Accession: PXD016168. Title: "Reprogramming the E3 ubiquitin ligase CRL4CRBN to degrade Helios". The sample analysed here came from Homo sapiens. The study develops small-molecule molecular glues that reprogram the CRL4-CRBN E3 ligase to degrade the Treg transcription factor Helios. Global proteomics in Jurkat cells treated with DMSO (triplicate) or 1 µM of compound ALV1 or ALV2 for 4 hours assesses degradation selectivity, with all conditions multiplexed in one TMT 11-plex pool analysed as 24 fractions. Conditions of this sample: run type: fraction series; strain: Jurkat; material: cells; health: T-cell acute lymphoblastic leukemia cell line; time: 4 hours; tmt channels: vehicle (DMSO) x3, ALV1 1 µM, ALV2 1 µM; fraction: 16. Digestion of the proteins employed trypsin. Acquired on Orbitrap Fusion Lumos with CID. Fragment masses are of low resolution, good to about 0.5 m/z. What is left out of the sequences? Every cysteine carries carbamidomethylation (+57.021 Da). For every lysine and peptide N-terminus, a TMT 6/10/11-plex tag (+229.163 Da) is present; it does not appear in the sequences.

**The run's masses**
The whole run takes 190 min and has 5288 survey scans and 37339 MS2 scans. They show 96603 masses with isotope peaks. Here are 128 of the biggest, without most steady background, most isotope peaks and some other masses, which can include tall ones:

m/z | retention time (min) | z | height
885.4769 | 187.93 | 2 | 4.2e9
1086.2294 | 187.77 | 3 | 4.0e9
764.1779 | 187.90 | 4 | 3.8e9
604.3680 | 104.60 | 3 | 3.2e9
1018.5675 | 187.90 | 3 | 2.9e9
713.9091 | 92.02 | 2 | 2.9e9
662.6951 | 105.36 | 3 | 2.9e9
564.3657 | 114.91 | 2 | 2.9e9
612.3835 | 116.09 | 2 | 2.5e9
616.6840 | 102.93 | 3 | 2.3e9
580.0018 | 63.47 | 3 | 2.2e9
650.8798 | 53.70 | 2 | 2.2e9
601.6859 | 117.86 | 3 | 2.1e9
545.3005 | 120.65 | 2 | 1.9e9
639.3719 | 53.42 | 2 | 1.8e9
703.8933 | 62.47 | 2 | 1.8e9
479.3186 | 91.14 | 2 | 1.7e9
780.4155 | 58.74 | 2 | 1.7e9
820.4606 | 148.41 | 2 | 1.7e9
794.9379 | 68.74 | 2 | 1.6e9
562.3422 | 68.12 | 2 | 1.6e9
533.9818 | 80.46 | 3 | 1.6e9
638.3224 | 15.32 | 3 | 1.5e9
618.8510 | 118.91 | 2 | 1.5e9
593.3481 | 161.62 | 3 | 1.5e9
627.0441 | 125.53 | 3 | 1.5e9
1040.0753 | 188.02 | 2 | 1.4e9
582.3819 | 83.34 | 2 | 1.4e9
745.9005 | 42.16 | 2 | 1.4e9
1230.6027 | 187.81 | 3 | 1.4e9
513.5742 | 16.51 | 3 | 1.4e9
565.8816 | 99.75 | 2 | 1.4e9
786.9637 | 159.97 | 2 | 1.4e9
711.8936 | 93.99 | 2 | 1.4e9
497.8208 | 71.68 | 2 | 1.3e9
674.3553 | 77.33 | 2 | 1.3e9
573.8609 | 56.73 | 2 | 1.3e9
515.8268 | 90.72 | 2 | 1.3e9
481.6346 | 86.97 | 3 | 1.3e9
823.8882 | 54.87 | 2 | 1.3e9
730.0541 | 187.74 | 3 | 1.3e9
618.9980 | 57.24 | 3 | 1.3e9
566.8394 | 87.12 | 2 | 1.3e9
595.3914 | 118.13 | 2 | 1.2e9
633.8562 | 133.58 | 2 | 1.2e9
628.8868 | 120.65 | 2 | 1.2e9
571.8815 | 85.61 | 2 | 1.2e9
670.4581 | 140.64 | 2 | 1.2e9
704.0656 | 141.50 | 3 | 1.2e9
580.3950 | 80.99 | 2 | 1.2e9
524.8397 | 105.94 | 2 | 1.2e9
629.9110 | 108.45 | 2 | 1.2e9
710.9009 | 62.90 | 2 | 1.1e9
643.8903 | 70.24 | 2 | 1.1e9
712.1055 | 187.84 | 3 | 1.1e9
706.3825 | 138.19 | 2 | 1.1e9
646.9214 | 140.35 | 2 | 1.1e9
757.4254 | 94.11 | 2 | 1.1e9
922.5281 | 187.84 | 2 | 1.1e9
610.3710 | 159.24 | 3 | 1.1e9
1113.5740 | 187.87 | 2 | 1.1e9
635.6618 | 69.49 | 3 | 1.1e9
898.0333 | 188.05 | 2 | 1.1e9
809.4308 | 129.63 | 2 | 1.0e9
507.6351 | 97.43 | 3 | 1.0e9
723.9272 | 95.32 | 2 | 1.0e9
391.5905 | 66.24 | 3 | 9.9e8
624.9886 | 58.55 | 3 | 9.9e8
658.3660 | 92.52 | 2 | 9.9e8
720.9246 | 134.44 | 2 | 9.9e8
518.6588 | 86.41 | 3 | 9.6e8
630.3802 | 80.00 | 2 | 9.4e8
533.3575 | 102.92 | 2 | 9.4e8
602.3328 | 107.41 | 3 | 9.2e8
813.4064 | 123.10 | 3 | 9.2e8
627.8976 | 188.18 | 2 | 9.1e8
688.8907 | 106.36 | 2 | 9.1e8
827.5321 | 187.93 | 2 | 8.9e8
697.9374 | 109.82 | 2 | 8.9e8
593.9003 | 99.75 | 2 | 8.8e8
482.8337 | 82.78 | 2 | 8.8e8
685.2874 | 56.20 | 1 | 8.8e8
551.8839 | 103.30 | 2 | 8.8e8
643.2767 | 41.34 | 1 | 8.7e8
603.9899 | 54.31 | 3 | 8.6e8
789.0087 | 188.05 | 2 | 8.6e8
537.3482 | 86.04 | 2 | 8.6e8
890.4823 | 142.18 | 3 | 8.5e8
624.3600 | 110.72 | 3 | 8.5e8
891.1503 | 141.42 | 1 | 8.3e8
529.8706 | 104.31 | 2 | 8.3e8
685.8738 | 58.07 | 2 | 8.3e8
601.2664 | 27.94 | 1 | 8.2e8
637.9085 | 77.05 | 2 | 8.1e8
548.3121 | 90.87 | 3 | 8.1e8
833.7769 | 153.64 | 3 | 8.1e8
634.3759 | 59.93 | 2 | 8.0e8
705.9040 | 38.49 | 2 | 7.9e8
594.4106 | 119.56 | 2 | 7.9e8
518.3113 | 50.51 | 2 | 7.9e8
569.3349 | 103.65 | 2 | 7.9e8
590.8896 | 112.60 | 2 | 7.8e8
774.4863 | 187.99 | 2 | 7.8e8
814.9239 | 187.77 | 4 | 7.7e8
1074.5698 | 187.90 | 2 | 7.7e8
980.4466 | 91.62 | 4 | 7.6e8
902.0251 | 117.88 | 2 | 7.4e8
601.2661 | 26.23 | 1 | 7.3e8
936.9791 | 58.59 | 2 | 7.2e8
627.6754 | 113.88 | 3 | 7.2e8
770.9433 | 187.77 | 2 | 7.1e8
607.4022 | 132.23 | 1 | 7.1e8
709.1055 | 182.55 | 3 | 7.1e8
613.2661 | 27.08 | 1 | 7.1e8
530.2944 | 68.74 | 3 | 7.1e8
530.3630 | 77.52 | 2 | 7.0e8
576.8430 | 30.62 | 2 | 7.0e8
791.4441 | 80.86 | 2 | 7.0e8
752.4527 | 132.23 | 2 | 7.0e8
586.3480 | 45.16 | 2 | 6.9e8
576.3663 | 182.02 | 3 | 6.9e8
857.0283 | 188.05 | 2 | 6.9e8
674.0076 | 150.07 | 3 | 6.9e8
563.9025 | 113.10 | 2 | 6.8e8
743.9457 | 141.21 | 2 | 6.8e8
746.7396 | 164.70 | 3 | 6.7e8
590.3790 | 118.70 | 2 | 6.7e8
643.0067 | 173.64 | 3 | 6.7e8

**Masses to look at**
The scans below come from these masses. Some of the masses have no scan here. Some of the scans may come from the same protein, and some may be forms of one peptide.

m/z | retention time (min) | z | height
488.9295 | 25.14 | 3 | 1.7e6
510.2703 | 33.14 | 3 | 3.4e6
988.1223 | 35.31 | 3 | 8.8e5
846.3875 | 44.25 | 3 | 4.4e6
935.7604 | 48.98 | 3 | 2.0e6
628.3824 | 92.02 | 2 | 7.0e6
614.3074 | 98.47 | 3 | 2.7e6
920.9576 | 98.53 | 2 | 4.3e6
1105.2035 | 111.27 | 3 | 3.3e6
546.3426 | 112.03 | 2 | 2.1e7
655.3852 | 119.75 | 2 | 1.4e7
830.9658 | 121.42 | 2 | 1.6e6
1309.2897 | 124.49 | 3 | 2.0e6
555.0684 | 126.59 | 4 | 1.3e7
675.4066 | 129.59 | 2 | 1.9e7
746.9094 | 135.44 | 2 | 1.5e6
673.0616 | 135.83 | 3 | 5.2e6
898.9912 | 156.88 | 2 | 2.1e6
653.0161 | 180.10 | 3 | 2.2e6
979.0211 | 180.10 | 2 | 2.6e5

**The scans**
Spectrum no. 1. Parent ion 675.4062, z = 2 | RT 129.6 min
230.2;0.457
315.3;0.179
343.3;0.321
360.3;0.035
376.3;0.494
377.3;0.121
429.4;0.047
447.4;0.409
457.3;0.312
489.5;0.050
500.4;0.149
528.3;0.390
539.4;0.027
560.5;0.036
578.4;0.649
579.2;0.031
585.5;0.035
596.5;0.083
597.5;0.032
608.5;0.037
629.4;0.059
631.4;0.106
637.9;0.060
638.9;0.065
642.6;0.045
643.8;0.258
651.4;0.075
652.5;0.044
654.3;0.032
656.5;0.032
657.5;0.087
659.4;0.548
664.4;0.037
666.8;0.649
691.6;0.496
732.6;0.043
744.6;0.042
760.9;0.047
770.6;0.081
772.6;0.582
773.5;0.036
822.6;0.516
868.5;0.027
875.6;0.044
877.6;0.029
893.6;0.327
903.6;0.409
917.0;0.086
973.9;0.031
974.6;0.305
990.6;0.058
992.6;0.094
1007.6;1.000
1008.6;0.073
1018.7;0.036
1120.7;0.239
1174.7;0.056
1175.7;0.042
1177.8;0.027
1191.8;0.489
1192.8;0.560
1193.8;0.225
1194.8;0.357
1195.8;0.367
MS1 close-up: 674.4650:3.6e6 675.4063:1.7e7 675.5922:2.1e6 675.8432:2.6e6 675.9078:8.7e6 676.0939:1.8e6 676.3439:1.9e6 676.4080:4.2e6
Peak identities:
315.3  a1
343.3  b1
376.3  y1
377.3  y1+i
447.4  y2
457.3  b2
500.4  a3
528.3  b3
578.4  y3
579.2  y3+i
631.4  a4
659.4  b4
666.8  precursor-H2O²⁺
691.6  y4
772.6  b5
773.5  b5+i
822.6  y5
893.6  y6
903.6  b6
974.6  b7
990.6  y7-NH3
1007.6  y7
1008.6  y7+i
Peptide call: INAMLMAK (0.99)

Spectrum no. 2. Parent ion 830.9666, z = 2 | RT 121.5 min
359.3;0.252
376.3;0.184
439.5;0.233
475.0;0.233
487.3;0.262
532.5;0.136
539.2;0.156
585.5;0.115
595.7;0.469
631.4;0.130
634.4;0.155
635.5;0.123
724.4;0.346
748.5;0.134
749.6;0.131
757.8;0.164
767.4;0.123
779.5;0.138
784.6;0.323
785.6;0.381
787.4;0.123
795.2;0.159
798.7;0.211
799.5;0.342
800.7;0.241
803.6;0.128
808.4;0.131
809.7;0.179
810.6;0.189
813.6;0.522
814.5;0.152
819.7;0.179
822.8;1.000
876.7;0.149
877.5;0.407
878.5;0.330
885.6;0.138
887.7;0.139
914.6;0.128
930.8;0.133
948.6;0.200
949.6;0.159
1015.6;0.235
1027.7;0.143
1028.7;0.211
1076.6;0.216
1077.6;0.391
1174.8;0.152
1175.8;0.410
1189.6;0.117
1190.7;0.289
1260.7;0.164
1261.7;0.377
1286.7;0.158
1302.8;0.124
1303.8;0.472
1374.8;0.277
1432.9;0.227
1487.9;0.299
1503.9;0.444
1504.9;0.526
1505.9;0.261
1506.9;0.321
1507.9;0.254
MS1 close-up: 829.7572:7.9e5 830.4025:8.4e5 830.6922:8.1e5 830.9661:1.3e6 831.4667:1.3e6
Peak identities:
359.3  b1
487.3  b2
585.5  y5
634.4  b3
748.5  b4
784.6  y7
877.5  b5
948.6  b6
1027.7  y9
1076.6  b7
1174.8  y10
1189.6  b8
1260.7  b9
1302.8  y11
Peptide call: EQFNEAQLALIR (0.99)

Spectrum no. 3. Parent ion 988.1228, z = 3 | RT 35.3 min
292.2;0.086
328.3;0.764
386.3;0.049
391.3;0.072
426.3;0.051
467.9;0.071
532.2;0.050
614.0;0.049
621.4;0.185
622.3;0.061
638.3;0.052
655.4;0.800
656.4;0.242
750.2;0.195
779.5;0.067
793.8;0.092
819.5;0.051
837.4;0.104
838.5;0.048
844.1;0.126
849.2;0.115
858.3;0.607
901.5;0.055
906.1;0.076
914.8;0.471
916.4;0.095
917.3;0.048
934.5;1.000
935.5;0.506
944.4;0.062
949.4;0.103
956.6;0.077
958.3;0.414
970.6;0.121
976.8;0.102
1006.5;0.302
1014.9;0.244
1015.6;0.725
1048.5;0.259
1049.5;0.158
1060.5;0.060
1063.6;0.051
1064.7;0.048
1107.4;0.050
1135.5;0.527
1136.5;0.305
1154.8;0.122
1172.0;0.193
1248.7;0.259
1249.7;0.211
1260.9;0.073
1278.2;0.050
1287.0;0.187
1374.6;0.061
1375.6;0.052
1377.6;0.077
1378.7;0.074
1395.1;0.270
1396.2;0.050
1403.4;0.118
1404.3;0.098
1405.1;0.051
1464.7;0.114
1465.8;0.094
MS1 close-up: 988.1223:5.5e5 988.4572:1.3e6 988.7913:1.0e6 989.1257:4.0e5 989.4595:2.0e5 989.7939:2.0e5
Peak identities:
328.3  b4²⁺
386.3  b1
391.3  y3
426.3  b2-NH3
467.9  y8²⁺
614.0  b9²⁺
621.4  y5
622.3  y5+i
638.3  b4-NH3
655.4  b4
656.4  b4+i
750.2  y6 or b12²⁺
793.8  b13²⁺
819.5  y7-H2O
837.4  y7
838.5  y7+i
849.2  b14-H2O²⁺
858.3  b14²⁺
901.5  b6-H2O
914.8  b15²⁺
916.4  y8-H2O
917.3  y8-H2O+i
934.5  y8
935.5  y8+i
958.3  b16²⁺
1006.5  b7
1014.9  b17²⁺
1048.5  y9
1049.5  y9+i
1063.6  b8
1135.5  y10
1136.5  y10+i
1154.8  y21²⁺
1172.0  b20²⁺
1248.7  y11
1249.7  y11+i
1287.0  b22²⁺
1377.6  y12
1378.7  y12+i
1464.7  y13
1465.8  y13+i
Peptide call: RGPN(+0.98)YTSGYGTNSELSNPSETESER (0.98)

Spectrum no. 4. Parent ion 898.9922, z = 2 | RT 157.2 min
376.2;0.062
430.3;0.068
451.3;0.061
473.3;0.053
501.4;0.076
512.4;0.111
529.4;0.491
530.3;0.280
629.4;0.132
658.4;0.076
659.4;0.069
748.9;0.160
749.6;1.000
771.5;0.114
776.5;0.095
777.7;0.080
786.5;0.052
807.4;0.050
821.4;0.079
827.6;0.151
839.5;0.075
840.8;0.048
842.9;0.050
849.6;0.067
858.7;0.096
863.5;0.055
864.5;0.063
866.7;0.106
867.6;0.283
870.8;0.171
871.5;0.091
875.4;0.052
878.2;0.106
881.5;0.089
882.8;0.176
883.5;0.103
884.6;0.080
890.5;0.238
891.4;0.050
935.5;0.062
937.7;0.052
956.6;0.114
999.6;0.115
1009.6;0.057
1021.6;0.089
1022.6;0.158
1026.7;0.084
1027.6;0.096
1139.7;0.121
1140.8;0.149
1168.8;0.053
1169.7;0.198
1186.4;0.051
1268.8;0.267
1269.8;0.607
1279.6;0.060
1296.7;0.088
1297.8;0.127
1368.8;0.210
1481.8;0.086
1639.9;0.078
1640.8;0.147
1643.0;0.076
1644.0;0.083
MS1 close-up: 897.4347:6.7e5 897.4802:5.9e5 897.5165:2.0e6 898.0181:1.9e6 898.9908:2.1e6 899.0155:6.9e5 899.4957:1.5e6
Peak identities:
430.3  b2
473.3  a3
501.4  b3
512.4  y5-NH3
529.4  y5
629.4  b4
658.4  y6
771.5  y7
776.5  b5
863.5  b6
1009.6  b7-NH3
1021.6  y9
1026.7  b7
1139.7  b8
1168.8  y10
1268.8  b9
1279.6  y11-NH3
1296.7  y11
Peptide call: SLAQFSYLEPGSIR (0.99)

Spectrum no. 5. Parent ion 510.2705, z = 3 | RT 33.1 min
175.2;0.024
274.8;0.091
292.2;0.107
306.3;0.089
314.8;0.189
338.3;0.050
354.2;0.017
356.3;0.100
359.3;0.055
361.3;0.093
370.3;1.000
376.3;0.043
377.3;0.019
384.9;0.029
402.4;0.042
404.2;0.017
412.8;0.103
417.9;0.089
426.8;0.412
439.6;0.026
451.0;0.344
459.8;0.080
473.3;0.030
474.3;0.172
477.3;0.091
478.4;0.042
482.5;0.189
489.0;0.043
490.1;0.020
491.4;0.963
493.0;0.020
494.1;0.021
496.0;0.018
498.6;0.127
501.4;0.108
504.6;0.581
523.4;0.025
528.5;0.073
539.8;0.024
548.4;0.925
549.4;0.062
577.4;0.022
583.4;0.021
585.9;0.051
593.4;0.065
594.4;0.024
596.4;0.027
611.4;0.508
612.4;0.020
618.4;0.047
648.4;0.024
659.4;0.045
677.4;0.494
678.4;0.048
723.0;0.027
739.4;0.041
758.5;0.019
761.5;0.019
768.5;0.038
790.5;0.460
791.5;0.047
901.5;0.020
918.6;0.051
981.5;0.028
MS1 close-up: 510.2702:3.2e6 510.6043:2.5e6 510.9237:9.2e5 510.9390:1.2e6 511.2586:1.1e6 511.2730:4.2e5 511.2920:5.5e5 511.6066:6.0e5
Peak identities:
175.2  y1
274.8  y4²⁺
306.3  b3²⁺
338.3  y2
359.3  b1
361.3  b4-H2O²⁺
370.3  b4²⁺
417.9  b5-H2O²⁺
426.8  b5²⁺
451.0  y7-H2O²⁺
459.8  y7²⁺
474.3  b2
482.5  b6-H2O²⁺
491.4  b6²⁺
504.6  precursor-H2O³⁺
528.5  y8²⁺
539.8  b7²⁺
548.4  y4
549.4  y4+i
583.4  a3
585.9  y9²⁺
593.4  b3-H2O
594.4  b3-H2O+i
596.4  b8²⁺
611.4  b3
612.4  b3+i
677.4  y5
678.4  y5+i
739.4  b4
790.5  y6
791.5  y6+i
901.5  y7-NH3
918.6  y7
981.5  b6
Peptide call: EDHQLEPIYR (0.99)

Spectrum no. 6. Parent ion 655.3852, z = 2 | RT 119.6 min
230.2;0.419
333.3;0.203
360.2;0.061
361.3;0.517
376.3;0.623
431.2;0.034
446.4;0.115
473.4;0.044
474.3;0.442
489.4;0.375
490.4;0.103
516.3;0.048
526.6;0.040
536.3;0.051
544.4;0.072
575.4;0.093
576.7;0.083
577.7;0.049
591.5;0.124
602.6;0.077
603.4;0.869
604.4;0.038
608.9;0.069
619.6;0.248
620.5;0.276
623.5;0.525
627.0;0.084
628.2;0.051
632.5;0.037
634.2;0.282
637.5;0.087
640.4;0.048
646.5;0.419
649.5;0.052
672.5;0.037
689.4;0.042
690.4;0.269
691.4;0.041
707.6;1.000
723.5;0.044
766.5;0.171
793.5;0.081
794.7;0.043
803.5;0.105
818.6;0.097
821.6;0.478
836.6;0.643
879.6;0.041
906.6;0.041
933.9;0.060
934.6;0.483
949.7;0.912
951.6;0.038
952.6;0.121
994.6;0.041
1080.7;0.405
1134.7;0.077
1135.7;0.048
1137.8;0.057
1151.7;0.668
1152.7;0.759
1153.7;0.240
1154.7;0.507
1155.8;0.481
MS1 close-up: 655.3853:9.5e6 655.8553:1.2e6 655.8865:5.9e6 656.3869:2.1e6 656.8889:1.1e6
Peak identities:
333.3  a1
361.3  b1
376.3  y1
446.4  a2
474.3  b2
489.4  y2
490.4  y2+i
575.4  a3
603.4  b3
604.4  b3+i
646.5  precursor-H2O²⁺
690.4  y4-NH3
691.4  y4-NH3+i
707.6  y4
793.5  a5
803.5  b5-H2O
818.6  y5-H2O
821.6  b5
836.6  y5
906.6  a6
934.6  b6
949.7  y6
Peptide call: MLEAM(+15.99)IK (0.99)

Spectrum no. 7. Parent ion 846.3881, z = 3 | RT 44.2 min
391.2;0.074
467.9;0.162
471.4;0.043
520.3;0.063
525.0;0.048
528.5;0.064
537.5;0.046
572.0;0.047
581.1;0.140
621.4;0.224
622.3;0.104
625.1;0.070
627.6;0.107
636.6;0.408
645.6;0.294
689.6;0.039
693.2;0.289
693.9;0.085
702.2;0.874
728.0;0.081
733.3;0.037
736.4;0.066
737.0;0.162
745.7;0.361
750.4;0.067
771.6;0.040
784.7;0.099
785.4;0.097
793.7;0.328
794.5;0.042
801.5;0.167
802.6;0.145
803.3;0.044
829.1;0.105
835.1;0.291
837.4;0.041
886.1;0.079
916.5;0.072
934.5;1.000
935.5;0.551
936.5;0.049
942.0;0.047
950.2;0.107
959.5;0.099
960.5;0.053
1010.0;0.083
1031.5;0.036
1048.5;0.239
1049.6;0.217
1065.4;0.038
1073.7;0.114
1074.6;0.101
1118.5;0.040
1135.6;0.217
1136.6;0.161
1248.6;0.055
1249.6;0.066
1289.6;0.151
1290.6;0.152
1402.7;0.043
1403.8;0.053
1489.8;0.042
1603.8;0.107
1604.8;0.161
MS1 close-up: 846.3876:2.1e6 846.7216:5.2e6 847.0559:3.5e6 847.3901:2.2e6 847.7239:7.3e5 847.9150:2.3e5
Compared with scan 3, the neutral mass is about 425.20 Da lighter. Shared peaks include that scan's y3, y5, y7, y8, y8²⁺, y9, y10 and y11. Moved by the same mass, divided by the ion's charge: that scan's b14²⁺ to 645.6 (b10²⁺ here), b15²⁺ to 702.2 (b11²⁺ here), b16²⁺ to 745.7 (b12²⁺ here).
Peak identities:
391.2  y3
467.9  y8²⁺
520.3  y4
525.0  y9²⁺
621.4  y5
622.3  y5+i
625.1  y11²⁺
636.6  b10-H2O²⁺
645.6  b10²⁺
689.6  y12²⁺
702.2  b11²⁺
736.4  b12-H2O²⁺
745.7  b12²⁺
750.4  y6
793.7  b13-H2O²⁺
801.5  b5
837.4  y7
916.5  y8-H2O
934.5  y8
935.5  y8+i
950.2  b16-H2O²⁺ or y17²⁺
959.5  b7
960.5  b7+i
1010.0  b17²⁺
1031.5  y9-NH3
1048.5  y9
1073.7  b8
1118.5  y10-NH3
1135.6  y10
1136.6  y10+i
1248.6  y11
1289.6  b10
1290.6  b10+i
1402.7  b11
1489.8  b12
1603.8  b13
Peptide call: YTSGYGTNSELSNPSETESER (0.99)

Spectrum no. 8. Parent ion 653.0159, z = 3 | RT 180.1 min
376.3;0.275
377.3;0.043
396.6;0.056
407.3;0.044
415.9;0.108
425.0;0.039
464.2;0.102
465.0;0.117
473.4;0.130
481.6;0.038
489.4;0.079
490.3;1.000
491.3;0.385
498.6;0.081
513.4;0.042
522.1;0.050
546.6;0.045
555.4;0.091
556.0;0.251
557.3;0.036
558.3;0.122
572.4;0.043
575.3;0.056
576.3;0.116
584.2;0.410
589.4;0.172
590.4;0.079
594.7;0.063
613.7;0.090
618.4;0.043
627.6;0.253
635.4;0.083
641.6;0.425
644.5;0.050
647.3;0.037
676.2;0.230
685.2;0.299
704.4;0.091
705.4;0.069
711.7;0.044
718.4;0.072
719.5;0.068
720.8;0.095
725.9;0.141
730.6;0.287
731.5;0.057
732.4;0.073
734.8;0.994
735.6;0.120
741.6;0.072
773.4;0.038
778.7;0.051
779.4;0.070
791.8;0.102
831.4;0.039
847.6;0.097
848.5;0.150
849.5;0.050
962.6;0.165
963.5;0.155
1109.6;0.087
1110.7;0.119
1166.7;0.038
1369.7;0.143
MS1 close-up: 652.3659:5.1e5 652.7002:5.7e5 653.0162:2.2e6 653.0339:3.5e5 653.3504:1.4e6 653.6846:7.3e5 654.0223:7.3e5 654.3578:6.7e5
Peak identities:
376.3  y1
377.3  y1+i
415.9  y6-H2O²⁺
425.0  y6²⁺
489.4  y7-H2O²⁺
490.3  y2
491.3  y2+i
498.6  y7²⁺
555.4  b7²⁺
556.0  y8²⁺
572.4  y3-NH3
584.2  b8²⁺
589.4  y3
590.4  y3+i
618.4  b9-H2O²⁺
627.6  b9²⁺
685.2  b10²⁺
704.4  y4
718.4  b4
734.8  b11²⁺
741.6  y11-H2O²⁺
791.8  b12²⁺
847.6  b5
848.5  y6
849.5  y6+i
962.6  b6
1109.6  b7
1110.7  y8
1166.7  b8
Peptide call: VEFLEDFGSDVNK (0.99)

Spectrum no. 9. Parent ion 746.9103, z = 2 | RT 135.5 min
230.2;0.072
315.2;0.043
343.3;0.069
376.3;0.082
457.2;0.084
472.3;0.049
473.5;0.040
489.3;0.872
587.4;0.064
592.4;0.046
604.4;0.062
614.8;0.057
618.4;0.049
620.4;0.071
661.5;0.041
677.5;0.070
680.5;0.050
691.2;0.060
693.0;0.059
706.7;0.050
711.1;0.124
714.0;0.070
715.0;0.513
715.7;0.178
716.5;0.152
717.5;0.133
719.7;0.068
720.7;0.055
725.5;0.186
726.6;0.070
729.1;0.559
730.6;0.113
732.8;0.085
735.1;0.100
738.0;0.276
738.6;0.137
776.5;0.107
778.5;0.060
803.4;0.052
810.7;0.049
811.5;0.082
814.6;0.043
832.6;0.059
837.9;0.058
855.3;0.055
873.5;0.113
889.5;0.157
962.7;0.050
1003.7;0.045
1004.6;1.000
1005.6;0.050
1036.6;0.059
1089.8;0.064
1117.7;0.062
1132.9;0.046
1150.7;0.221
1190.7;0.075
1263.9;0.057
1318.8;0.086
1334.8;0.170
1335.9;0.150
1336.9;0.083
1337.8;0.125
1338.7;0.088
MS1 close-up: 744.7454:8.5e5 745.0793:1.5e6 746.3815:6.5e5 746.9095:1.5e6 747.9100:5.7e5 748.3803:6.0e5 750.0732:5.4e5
Peak identities:
315.2  a1
343.3  b1
457.2  b2
472.3  y3-NH3
489.3  y3
587.4  y4-NH3
592.4  a3
604.4  y4
620.4  b3
677.5  b4
738.0  precursor-H2O²⁺
776.5  b5
873.5  y7
889.5  b6
1004.6  b7
1005.6  b7+i
1036.6  y8
1150.7  y9
1190.7  b8
1318.8  b9
Peptide call: INYGVLDWQR (0.99)

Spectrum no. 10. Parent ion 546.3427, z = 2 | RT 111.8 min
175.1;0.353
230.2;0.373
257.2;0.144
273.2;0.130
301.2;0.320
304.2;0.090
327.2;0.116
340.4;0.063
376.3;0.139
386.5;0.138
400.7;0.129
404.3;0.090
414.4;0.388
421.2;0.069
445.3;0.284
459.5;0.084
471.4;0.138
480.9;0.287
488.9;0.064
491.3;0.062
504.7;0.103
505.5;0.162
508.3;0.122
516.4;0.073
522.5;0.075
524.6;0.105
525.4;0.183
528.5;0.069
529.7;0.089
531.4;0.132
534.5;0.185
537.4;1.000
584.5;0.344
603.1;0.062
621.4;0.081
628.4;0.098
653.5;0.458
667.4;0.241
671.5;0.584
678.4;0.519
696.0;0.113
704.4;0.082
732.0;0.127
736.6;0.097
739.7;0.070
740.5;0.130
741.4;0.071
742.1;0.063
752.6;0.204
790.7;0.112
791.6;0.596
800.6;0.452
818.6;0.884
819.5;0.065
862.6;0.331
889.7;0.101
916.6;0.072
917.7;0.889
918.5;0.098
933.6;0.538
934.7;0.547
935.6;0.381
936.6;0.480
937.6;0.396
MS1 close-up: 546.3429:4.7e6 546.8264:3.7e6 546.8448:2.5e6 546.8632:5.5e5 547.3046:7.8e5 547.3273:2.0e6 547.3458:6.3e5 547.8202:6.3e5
Peak identities:
175.1  y1
257.2  y2-NH3
273.2  a1
301.2  b1
404.3  y3-NH3
414.4  b2
421.2  y3
471.4  b3
491.3  y4-NH3
508.3  y4
537.4  precursor-H2O²⁺
584.5  b4
621.4  y5
653.5  b5-H2O
671.5  b5
678.4  y6
791.6  y7
800.6  b6-H2O
818.6  b6
819.5  b6+i
889.7  a7
917.7  b7
918.5  b7+i
Peptide call: ALGLSFVR (0.99)

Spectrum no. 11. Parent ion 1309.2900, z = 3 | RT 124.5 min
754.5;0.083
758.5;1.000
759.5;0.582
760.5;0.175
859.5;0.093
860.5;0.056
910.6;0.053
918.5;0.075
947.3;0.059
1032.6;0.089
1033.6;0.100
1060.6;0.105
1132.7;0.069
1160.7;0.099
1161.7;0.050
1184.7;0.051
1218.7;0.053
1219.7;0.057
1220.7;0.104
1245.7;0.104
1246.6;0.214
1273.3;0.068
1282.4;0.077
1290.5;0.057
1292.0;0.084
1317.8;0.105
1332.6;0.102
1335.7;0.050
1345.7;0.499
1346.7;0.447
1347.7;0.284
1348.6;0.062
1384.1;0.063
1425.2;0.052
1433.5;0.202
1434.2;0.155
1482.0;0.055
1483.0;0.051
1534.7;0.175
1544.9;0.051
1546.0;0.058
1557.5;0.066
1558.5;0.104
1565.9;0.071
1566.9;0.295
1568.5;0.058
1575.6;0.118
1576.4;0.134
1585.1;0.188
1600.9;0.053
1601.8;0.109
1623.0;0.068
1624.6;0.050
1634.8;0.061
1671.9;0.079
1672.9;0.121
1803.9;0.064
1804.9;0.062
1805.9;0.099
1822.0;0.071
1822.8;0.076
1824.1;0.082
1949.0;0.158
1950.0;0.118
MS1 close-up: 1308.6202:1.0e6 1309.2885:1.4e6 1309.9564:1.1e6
Peak identities:
754.5  b6
758.5  y6
759.5  y6+i
859.5  y7
860.5  y7+i
1032.6  b8
1060.6  y9
1132.7  a10
1160.7  b10
1161.7  b10+i
1219.7  b23²⁺
1245.7  y11
1290.5  y25²⁺
1317.8  a12
1345.7  b12
1346.7  b12+i
1600.9  b15
Peptide call: GQPGNAYDGAGQPSAAYLSMSQGAVANANSTPPPYER isolated at M+2 (0.55); alternatively GQPGN(+0.98)AYDGAGQPSAAYLSMSQGAVANANSTPPPYER isolated at M+1 (0.15); alternatively GQPGNAYDGAGQPSAAYLSMSQGAVAN(+0.98)ANSTPPPYER isolated at M+1 (0.10)
Either deamidation, or the instrument picked a heavier isotope.

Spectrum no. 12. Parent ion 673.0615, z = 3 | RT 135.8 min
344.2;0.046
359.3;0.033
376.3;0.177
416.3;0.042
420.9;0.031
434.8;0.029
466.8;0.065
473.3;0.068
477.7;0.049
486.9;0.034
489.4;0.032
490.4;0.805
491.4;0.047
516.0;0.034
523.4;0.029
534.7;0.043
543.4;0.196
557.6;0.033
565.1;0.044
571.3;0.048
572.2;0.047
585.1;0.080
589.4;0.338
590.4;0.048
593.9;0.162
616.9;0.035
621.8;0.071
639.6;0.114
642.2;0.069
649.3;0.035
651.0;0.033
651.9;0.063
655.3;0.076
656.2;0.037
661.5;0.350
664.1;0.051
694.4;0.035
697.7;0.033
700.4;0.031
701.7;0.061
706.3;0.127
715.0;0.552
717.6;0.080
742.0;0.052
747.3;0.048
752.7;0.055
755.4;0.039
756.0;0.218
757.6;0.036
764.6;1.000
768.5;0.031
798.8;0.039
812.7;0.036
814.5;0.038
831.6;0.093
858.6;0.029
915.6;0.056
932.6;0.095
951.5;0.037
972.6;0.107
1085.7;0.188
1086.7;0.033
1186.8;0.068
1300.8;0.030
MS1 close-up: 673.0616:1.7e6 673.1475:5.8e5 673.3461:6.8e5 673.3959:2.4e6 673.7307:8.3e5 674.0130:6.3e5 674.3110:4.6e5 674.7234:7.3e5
Peak identities:
376.3  y1
416.3  y5²⁺
466.8  y6²⁺
473.3  y2-NH3
486.9  b7²⁺
490.4  y2
491.4  y2+i
523.4  y7²⁺
543.4  b8²⁺
585.1  b9-H2O²⁺
589.4  y3
590.4  y3+i
593.9  b9²⁺
651.0  b10²⁺
706.3  b11-H2O²⁺ or b11-NH3²⁺
715.0  b11²⁺
717.6  y4
757.6  b5
764.6  b12²⁺
814.5  y5-NH3
831.6  y5
858.6  b6
915.6  y6-NH3
932.6  y6
972.6  b7
1085.7  b8
1086.7  b8+i
1186.8  b9
1300.8  b10
Peptide call: VLSLDTNITNQVNK (0.99)

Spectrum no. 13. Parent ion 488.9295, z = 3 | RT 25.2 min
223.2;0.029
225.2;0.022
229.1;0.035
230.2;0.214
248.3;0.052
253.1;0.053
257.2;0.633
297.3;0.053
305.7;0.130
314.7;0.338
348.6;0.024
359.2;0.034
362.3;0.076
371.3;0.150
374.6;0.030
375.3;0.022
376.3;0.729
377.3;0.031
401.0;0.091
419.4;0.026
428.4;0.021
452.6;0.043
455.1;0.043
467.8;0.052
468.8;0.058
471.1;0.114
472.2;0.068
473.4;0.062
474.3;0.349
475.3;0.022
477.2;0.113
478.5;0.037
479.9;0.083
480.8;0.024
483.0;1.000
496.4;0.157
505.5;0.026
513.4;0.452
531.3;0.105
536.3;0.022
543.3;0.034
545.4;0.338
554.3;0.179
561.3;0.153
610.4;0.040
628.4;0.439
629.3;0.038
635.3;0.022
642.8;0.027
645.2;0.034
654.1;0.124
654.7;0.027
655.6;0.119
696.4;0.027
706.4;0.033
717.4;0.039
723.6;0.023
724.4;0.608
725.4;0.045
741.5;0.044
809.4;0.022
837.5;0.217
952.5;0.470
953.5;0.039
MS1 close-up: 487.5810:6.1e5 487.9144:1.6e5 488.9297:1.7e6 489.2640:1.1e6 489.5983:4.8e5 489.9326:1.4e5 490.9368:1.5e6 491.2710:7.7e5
Peak identities:
257.2  y2²⁺
314.7  y3²⁺
359.2  b1
371.3  y4²⁺
376.3  y1
377.3  y1+i
419.4  b5²⁺
474.3  b2
475.3  b2+i
477.2  b6²⁺
483.0  precursor-H2O³⁺
496.4  y6²⁺ or y2-NH3
513.4  y2
543.3  b3-H2O
545.4  b7²⁺
561.3  b3
610.4  y3-H2O
628.4  y3
629.3  y3+i
706.4  b4-H2O
724.4  b4
725.4  b4+i
741.5  y4
837.5  b5
952.5  b6
953.5  b6+i
Peptide call: EDSYIDHK (0.99)

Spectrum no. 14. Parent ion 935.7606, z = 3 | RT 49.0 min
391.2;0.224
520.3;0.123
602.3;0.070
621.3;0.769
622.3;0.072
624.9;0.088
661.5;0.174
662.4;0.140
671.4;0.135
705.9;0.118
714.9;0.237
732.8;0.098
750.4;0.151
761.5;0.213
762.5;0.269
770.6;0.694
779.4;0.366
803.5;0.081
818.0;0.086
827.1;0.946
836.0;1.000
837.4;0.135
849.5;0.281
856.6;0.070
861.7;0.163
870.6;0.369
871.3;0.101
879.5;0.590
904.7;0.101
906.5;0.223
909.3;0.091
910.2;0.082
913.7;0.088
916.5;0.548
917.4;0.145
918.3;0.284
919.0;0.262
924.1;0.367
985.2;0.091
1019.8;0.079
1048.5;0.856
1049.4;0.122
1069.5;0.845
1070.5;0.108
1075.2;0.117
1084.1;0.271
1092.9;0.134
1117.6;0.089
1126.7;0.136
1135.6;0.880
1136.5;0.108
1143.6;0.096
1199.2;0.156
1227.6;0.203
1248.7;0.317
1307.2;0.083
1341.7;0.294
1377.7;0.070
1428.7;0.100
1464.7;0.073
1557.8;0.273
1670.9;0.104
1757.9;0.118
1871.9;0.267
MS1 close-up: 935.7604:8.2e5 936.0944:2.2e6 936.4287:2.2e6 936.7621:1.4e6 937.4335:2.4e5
Relative to scan 7, this peptide measures about 268.12 Da heavier. Recurring here: scan 7's y4, y5, y6, y7, y9, y10, y11 and y11²⁺. Shifted by that mass, divided by the ion's charge: that scan's b5 to 1069.5 (b8 here), b7 to 1227.6 (b10 here), b8 to 1341.7 (b11 here), b10 to 1557.8 (b13 here), b10²⁺ to 779.4 (b13²⁺ here).
Peak identities:
391.2  y3
520.3  y4
621.3  y5
622.3  y5+i
624.9  y11²⁺
661.5  b4
671.4  b11²⁺
705.9  b12-H2O²⁺
714.9  b12²⁺
732.8  y13²⁺
750.4  y6
762.5  b5
770.6  b13-H2O²⁺
779.4  b13²⁺
827.1  b14-H2O²⁺
836.0  b14²⁺
837.4  y7
849.5  b6
870.6  b15-H2O²⁺
879.5  b15²⁺
906.5  b7
916.5  y8-H2O
985.2  b17²⁺
1019.8  b18-H2O²⁺
1048.5  y9
1049.4  y9+i
1069.5  b8
1070.5  b8+i
1084.1  b19-H2O²⁺
1092.9  b19²⁺
1117.6  y10-H2O
1126.7  b9
1135.6  y10
1136.5  y10+i
1143.6  b20²⁺
1199.2  b21-H2O²⁺
1227.6  b10
1248.7  y11
1307.2  b23-H2O²⁺
1341.7  b11
1377.7  y12
1428.7  b12
1464.7  y13
1557.8  b13
1670.9  b14
1757.9  b15
1871.9  b16
Peptide call: GPNYTSGYGTNSELSNPSETESER (0.99)

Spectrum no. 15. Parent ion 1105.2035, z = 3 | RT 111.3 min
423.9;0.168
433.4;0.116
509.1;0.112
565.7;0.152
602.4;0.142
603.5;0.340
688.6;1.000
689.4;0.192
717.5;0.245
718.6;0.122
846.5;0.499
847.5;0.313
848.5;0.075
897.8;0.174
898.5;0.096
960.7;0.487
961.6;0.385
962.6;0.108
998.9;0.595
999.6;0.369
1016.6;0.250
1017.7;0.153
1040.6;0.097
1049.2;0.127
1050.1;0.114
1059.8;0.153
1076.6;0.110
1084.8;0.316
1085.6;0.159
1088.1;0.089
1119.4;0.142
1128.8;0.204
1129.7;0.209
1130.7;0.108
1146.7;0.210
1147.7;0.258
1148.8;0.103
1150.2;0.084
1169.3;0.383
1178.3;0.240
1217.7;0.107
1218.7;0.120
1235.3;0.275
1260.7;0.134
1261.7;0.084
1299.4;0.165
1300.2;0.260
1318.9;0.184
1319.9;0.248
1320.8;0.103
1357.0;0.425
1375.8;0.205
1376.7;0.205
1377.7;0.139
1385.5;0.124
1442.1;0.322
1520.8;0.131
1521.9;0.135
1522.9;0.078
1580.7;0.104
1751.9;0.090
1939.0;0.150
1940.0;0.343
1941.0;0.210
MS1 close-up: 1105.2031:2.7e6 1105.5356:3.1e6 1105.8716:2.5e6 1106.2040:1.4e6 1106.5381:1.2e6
Peak identities:
423.9  b5²⁺ or y6²⁺
433.4  y2
509.1  b7²⁺
565.7  b8²⁺
602.4  b3
603.5  y4
688.6  b10²⁺
717.5  y5
718.6  y5+i
846.5  b5 or y6
897.8  b14²⁺
960.7  y7
998.9  b16²⁺
999.6  b7-NH3
1016.6  b7
1017.7  b7+i
1049.2  b17²⁺
1059.8  y8
1084.8  b18²⁺
1129.7  b8
1130.7  b8+i
1146.7  y9
1217.7  y10
1260.7  b9
1261.7  b9+i
1299.4  b22²⁺
1318.9  y11
1357.0  y24²⁺
1375.8  b10
1520.8  y13
1521.9  y13+i
1939.0  y17
Peptide call: RTDEDAVLMDGMTESDTASVNENGLGK (0.99)

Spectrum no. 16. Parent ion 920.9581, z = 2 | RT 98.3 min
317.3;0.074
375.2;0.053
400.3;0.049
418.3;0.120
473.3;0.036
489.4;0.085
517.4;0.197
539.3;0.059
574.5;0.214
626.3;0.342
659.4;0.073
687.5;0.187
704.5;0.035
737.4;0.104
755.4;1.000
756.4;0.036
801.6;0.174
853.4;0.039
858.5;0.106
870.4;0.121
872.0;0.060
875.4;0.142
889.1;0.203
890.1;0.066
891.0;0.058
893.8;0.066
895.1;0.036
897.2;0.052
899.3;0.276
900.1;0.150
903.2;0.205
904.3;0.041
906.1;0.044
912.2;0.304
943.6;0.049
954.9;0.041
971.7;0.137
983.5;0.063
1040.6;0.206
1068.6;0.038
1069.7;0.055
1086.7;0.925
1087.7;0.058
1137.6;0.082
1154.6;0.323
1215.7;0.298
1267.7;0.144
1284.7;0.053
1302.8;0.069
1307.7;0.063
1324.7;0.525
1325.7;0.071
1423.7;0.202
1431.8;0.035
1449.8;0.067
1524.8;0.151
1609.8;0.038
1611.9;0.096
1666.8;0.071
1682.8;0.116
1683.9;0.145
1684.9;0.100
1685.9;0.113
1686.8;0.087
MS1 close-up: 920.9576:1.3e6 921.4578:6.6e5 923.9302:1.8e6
Peak identities:
317.3  b1
375.2  y3-NH3
400.3  b2-H2O
418.3  b2
489.4  a3
517.4  b3
539.3  y4
574.5  b4
626.3  y5
659.4  a5
687.5  b5
737.4  y6-H2O
755.4  y6
756.4  y6+i
801.6  b6
853.4  y7-NH3
858.5  b7
870.4  y7
912.2  precursor-H2O²⁺
943.6  a8
971.7  b8
983.5  y8
1040.6  y9
1068.6  b9-H2O
1069.7  b9-NH3
1086.7  b9
1087.7  b9+i
1137.6  y10-NH3
1154.6  y10
1215.7  b10
1267.7  y11
1284.7  b11-H2O
1302.8  b11
1307.7  y12-NH3
1324.7  y12
1325.7  y12+i
1423.7  y13
1431.8  b12-H2O
1449.8  b12
1524.8  y14
1609.8  b13
1666.8  b14
Peptide call: STVGLNGLDESFCGR (0.99)

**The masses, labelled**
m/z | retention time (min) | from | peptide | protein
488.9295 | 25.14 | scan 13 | EDSYIDHK | ZZZ3
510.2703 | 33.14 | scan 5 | EDHQLEPIYR | ZZZ3
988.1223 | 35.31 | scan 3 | RGPN(+0.98)YTSGYGTNSELSNPSETESER | FXR1
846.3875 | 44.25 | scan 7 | YTSGYGTNSELSNPSETESER | FXR1
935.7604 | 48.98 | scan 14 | GPNYTSGYGTNSELSNPSETESER | FXR1
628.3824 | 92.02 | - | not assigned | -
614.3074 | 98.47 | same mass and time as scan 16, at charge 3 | STVGLNGLDESFCGR | ZZZ3
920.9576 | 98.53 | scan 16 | STVGLNGLDESFCGR | ZZZ3
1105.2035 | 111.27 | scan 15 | RTDEDAVLMDGMTESDTASVNENGLGK | a variant or close relative of FXR1
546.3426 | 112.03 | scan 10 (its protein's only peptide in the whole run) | ALGLSFVR | DPH1 (rests on one peptide)
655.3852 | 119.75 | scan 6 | MLEAM(+15.99)IK | MICALL1
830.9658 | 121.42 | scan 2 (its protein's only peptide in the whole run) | EQFNEAQLALIR | NFE2L2 (rests on one peptide)
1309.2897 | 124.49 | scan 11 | GQPGNAYDGAGQPSAAYLSMSQGAVANANSTPPPYER isolated at M+2 (uncertain) | RBM14, if the peptide is right
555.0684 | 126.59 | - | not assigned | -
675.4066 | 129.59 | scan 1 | INAMLMAK | KHDC4
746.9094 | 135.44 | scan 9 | INYGVLDWQR | POLE
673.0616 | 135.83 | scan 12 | VLSLDTNITNQVNK | POLE
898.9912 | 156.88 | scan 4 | SLAQFSYLEPGSIR | POLE
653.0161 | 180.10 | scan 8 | VEFLEDFGSDVNK | PRPF39
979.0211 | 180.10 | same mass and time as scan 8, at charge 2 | VEFLEDFGSDVNK | PRPF39

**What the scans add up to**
- Scans 3, 7, 14 and 15: 4 peptides of RNA-binding protein FXR1 (FXR1, P51114) or of its close relatives.
- Scans 4, 9 and 12: 3 peptides of DNA polymerase epsilon catalytic subunit A (POLE, Q07864). These scans cover residues 1472-1485, 1617-1626 and 2111-2124 of its 2286 residues.
- Scans 5, 13 and 16: 3 peptides of ZZ-type zinc finger-containing protein 3 (ZZZ3, Q8IYH5). These scans cover residues 12-26, 258-265 and 865-874 of its 903 residues.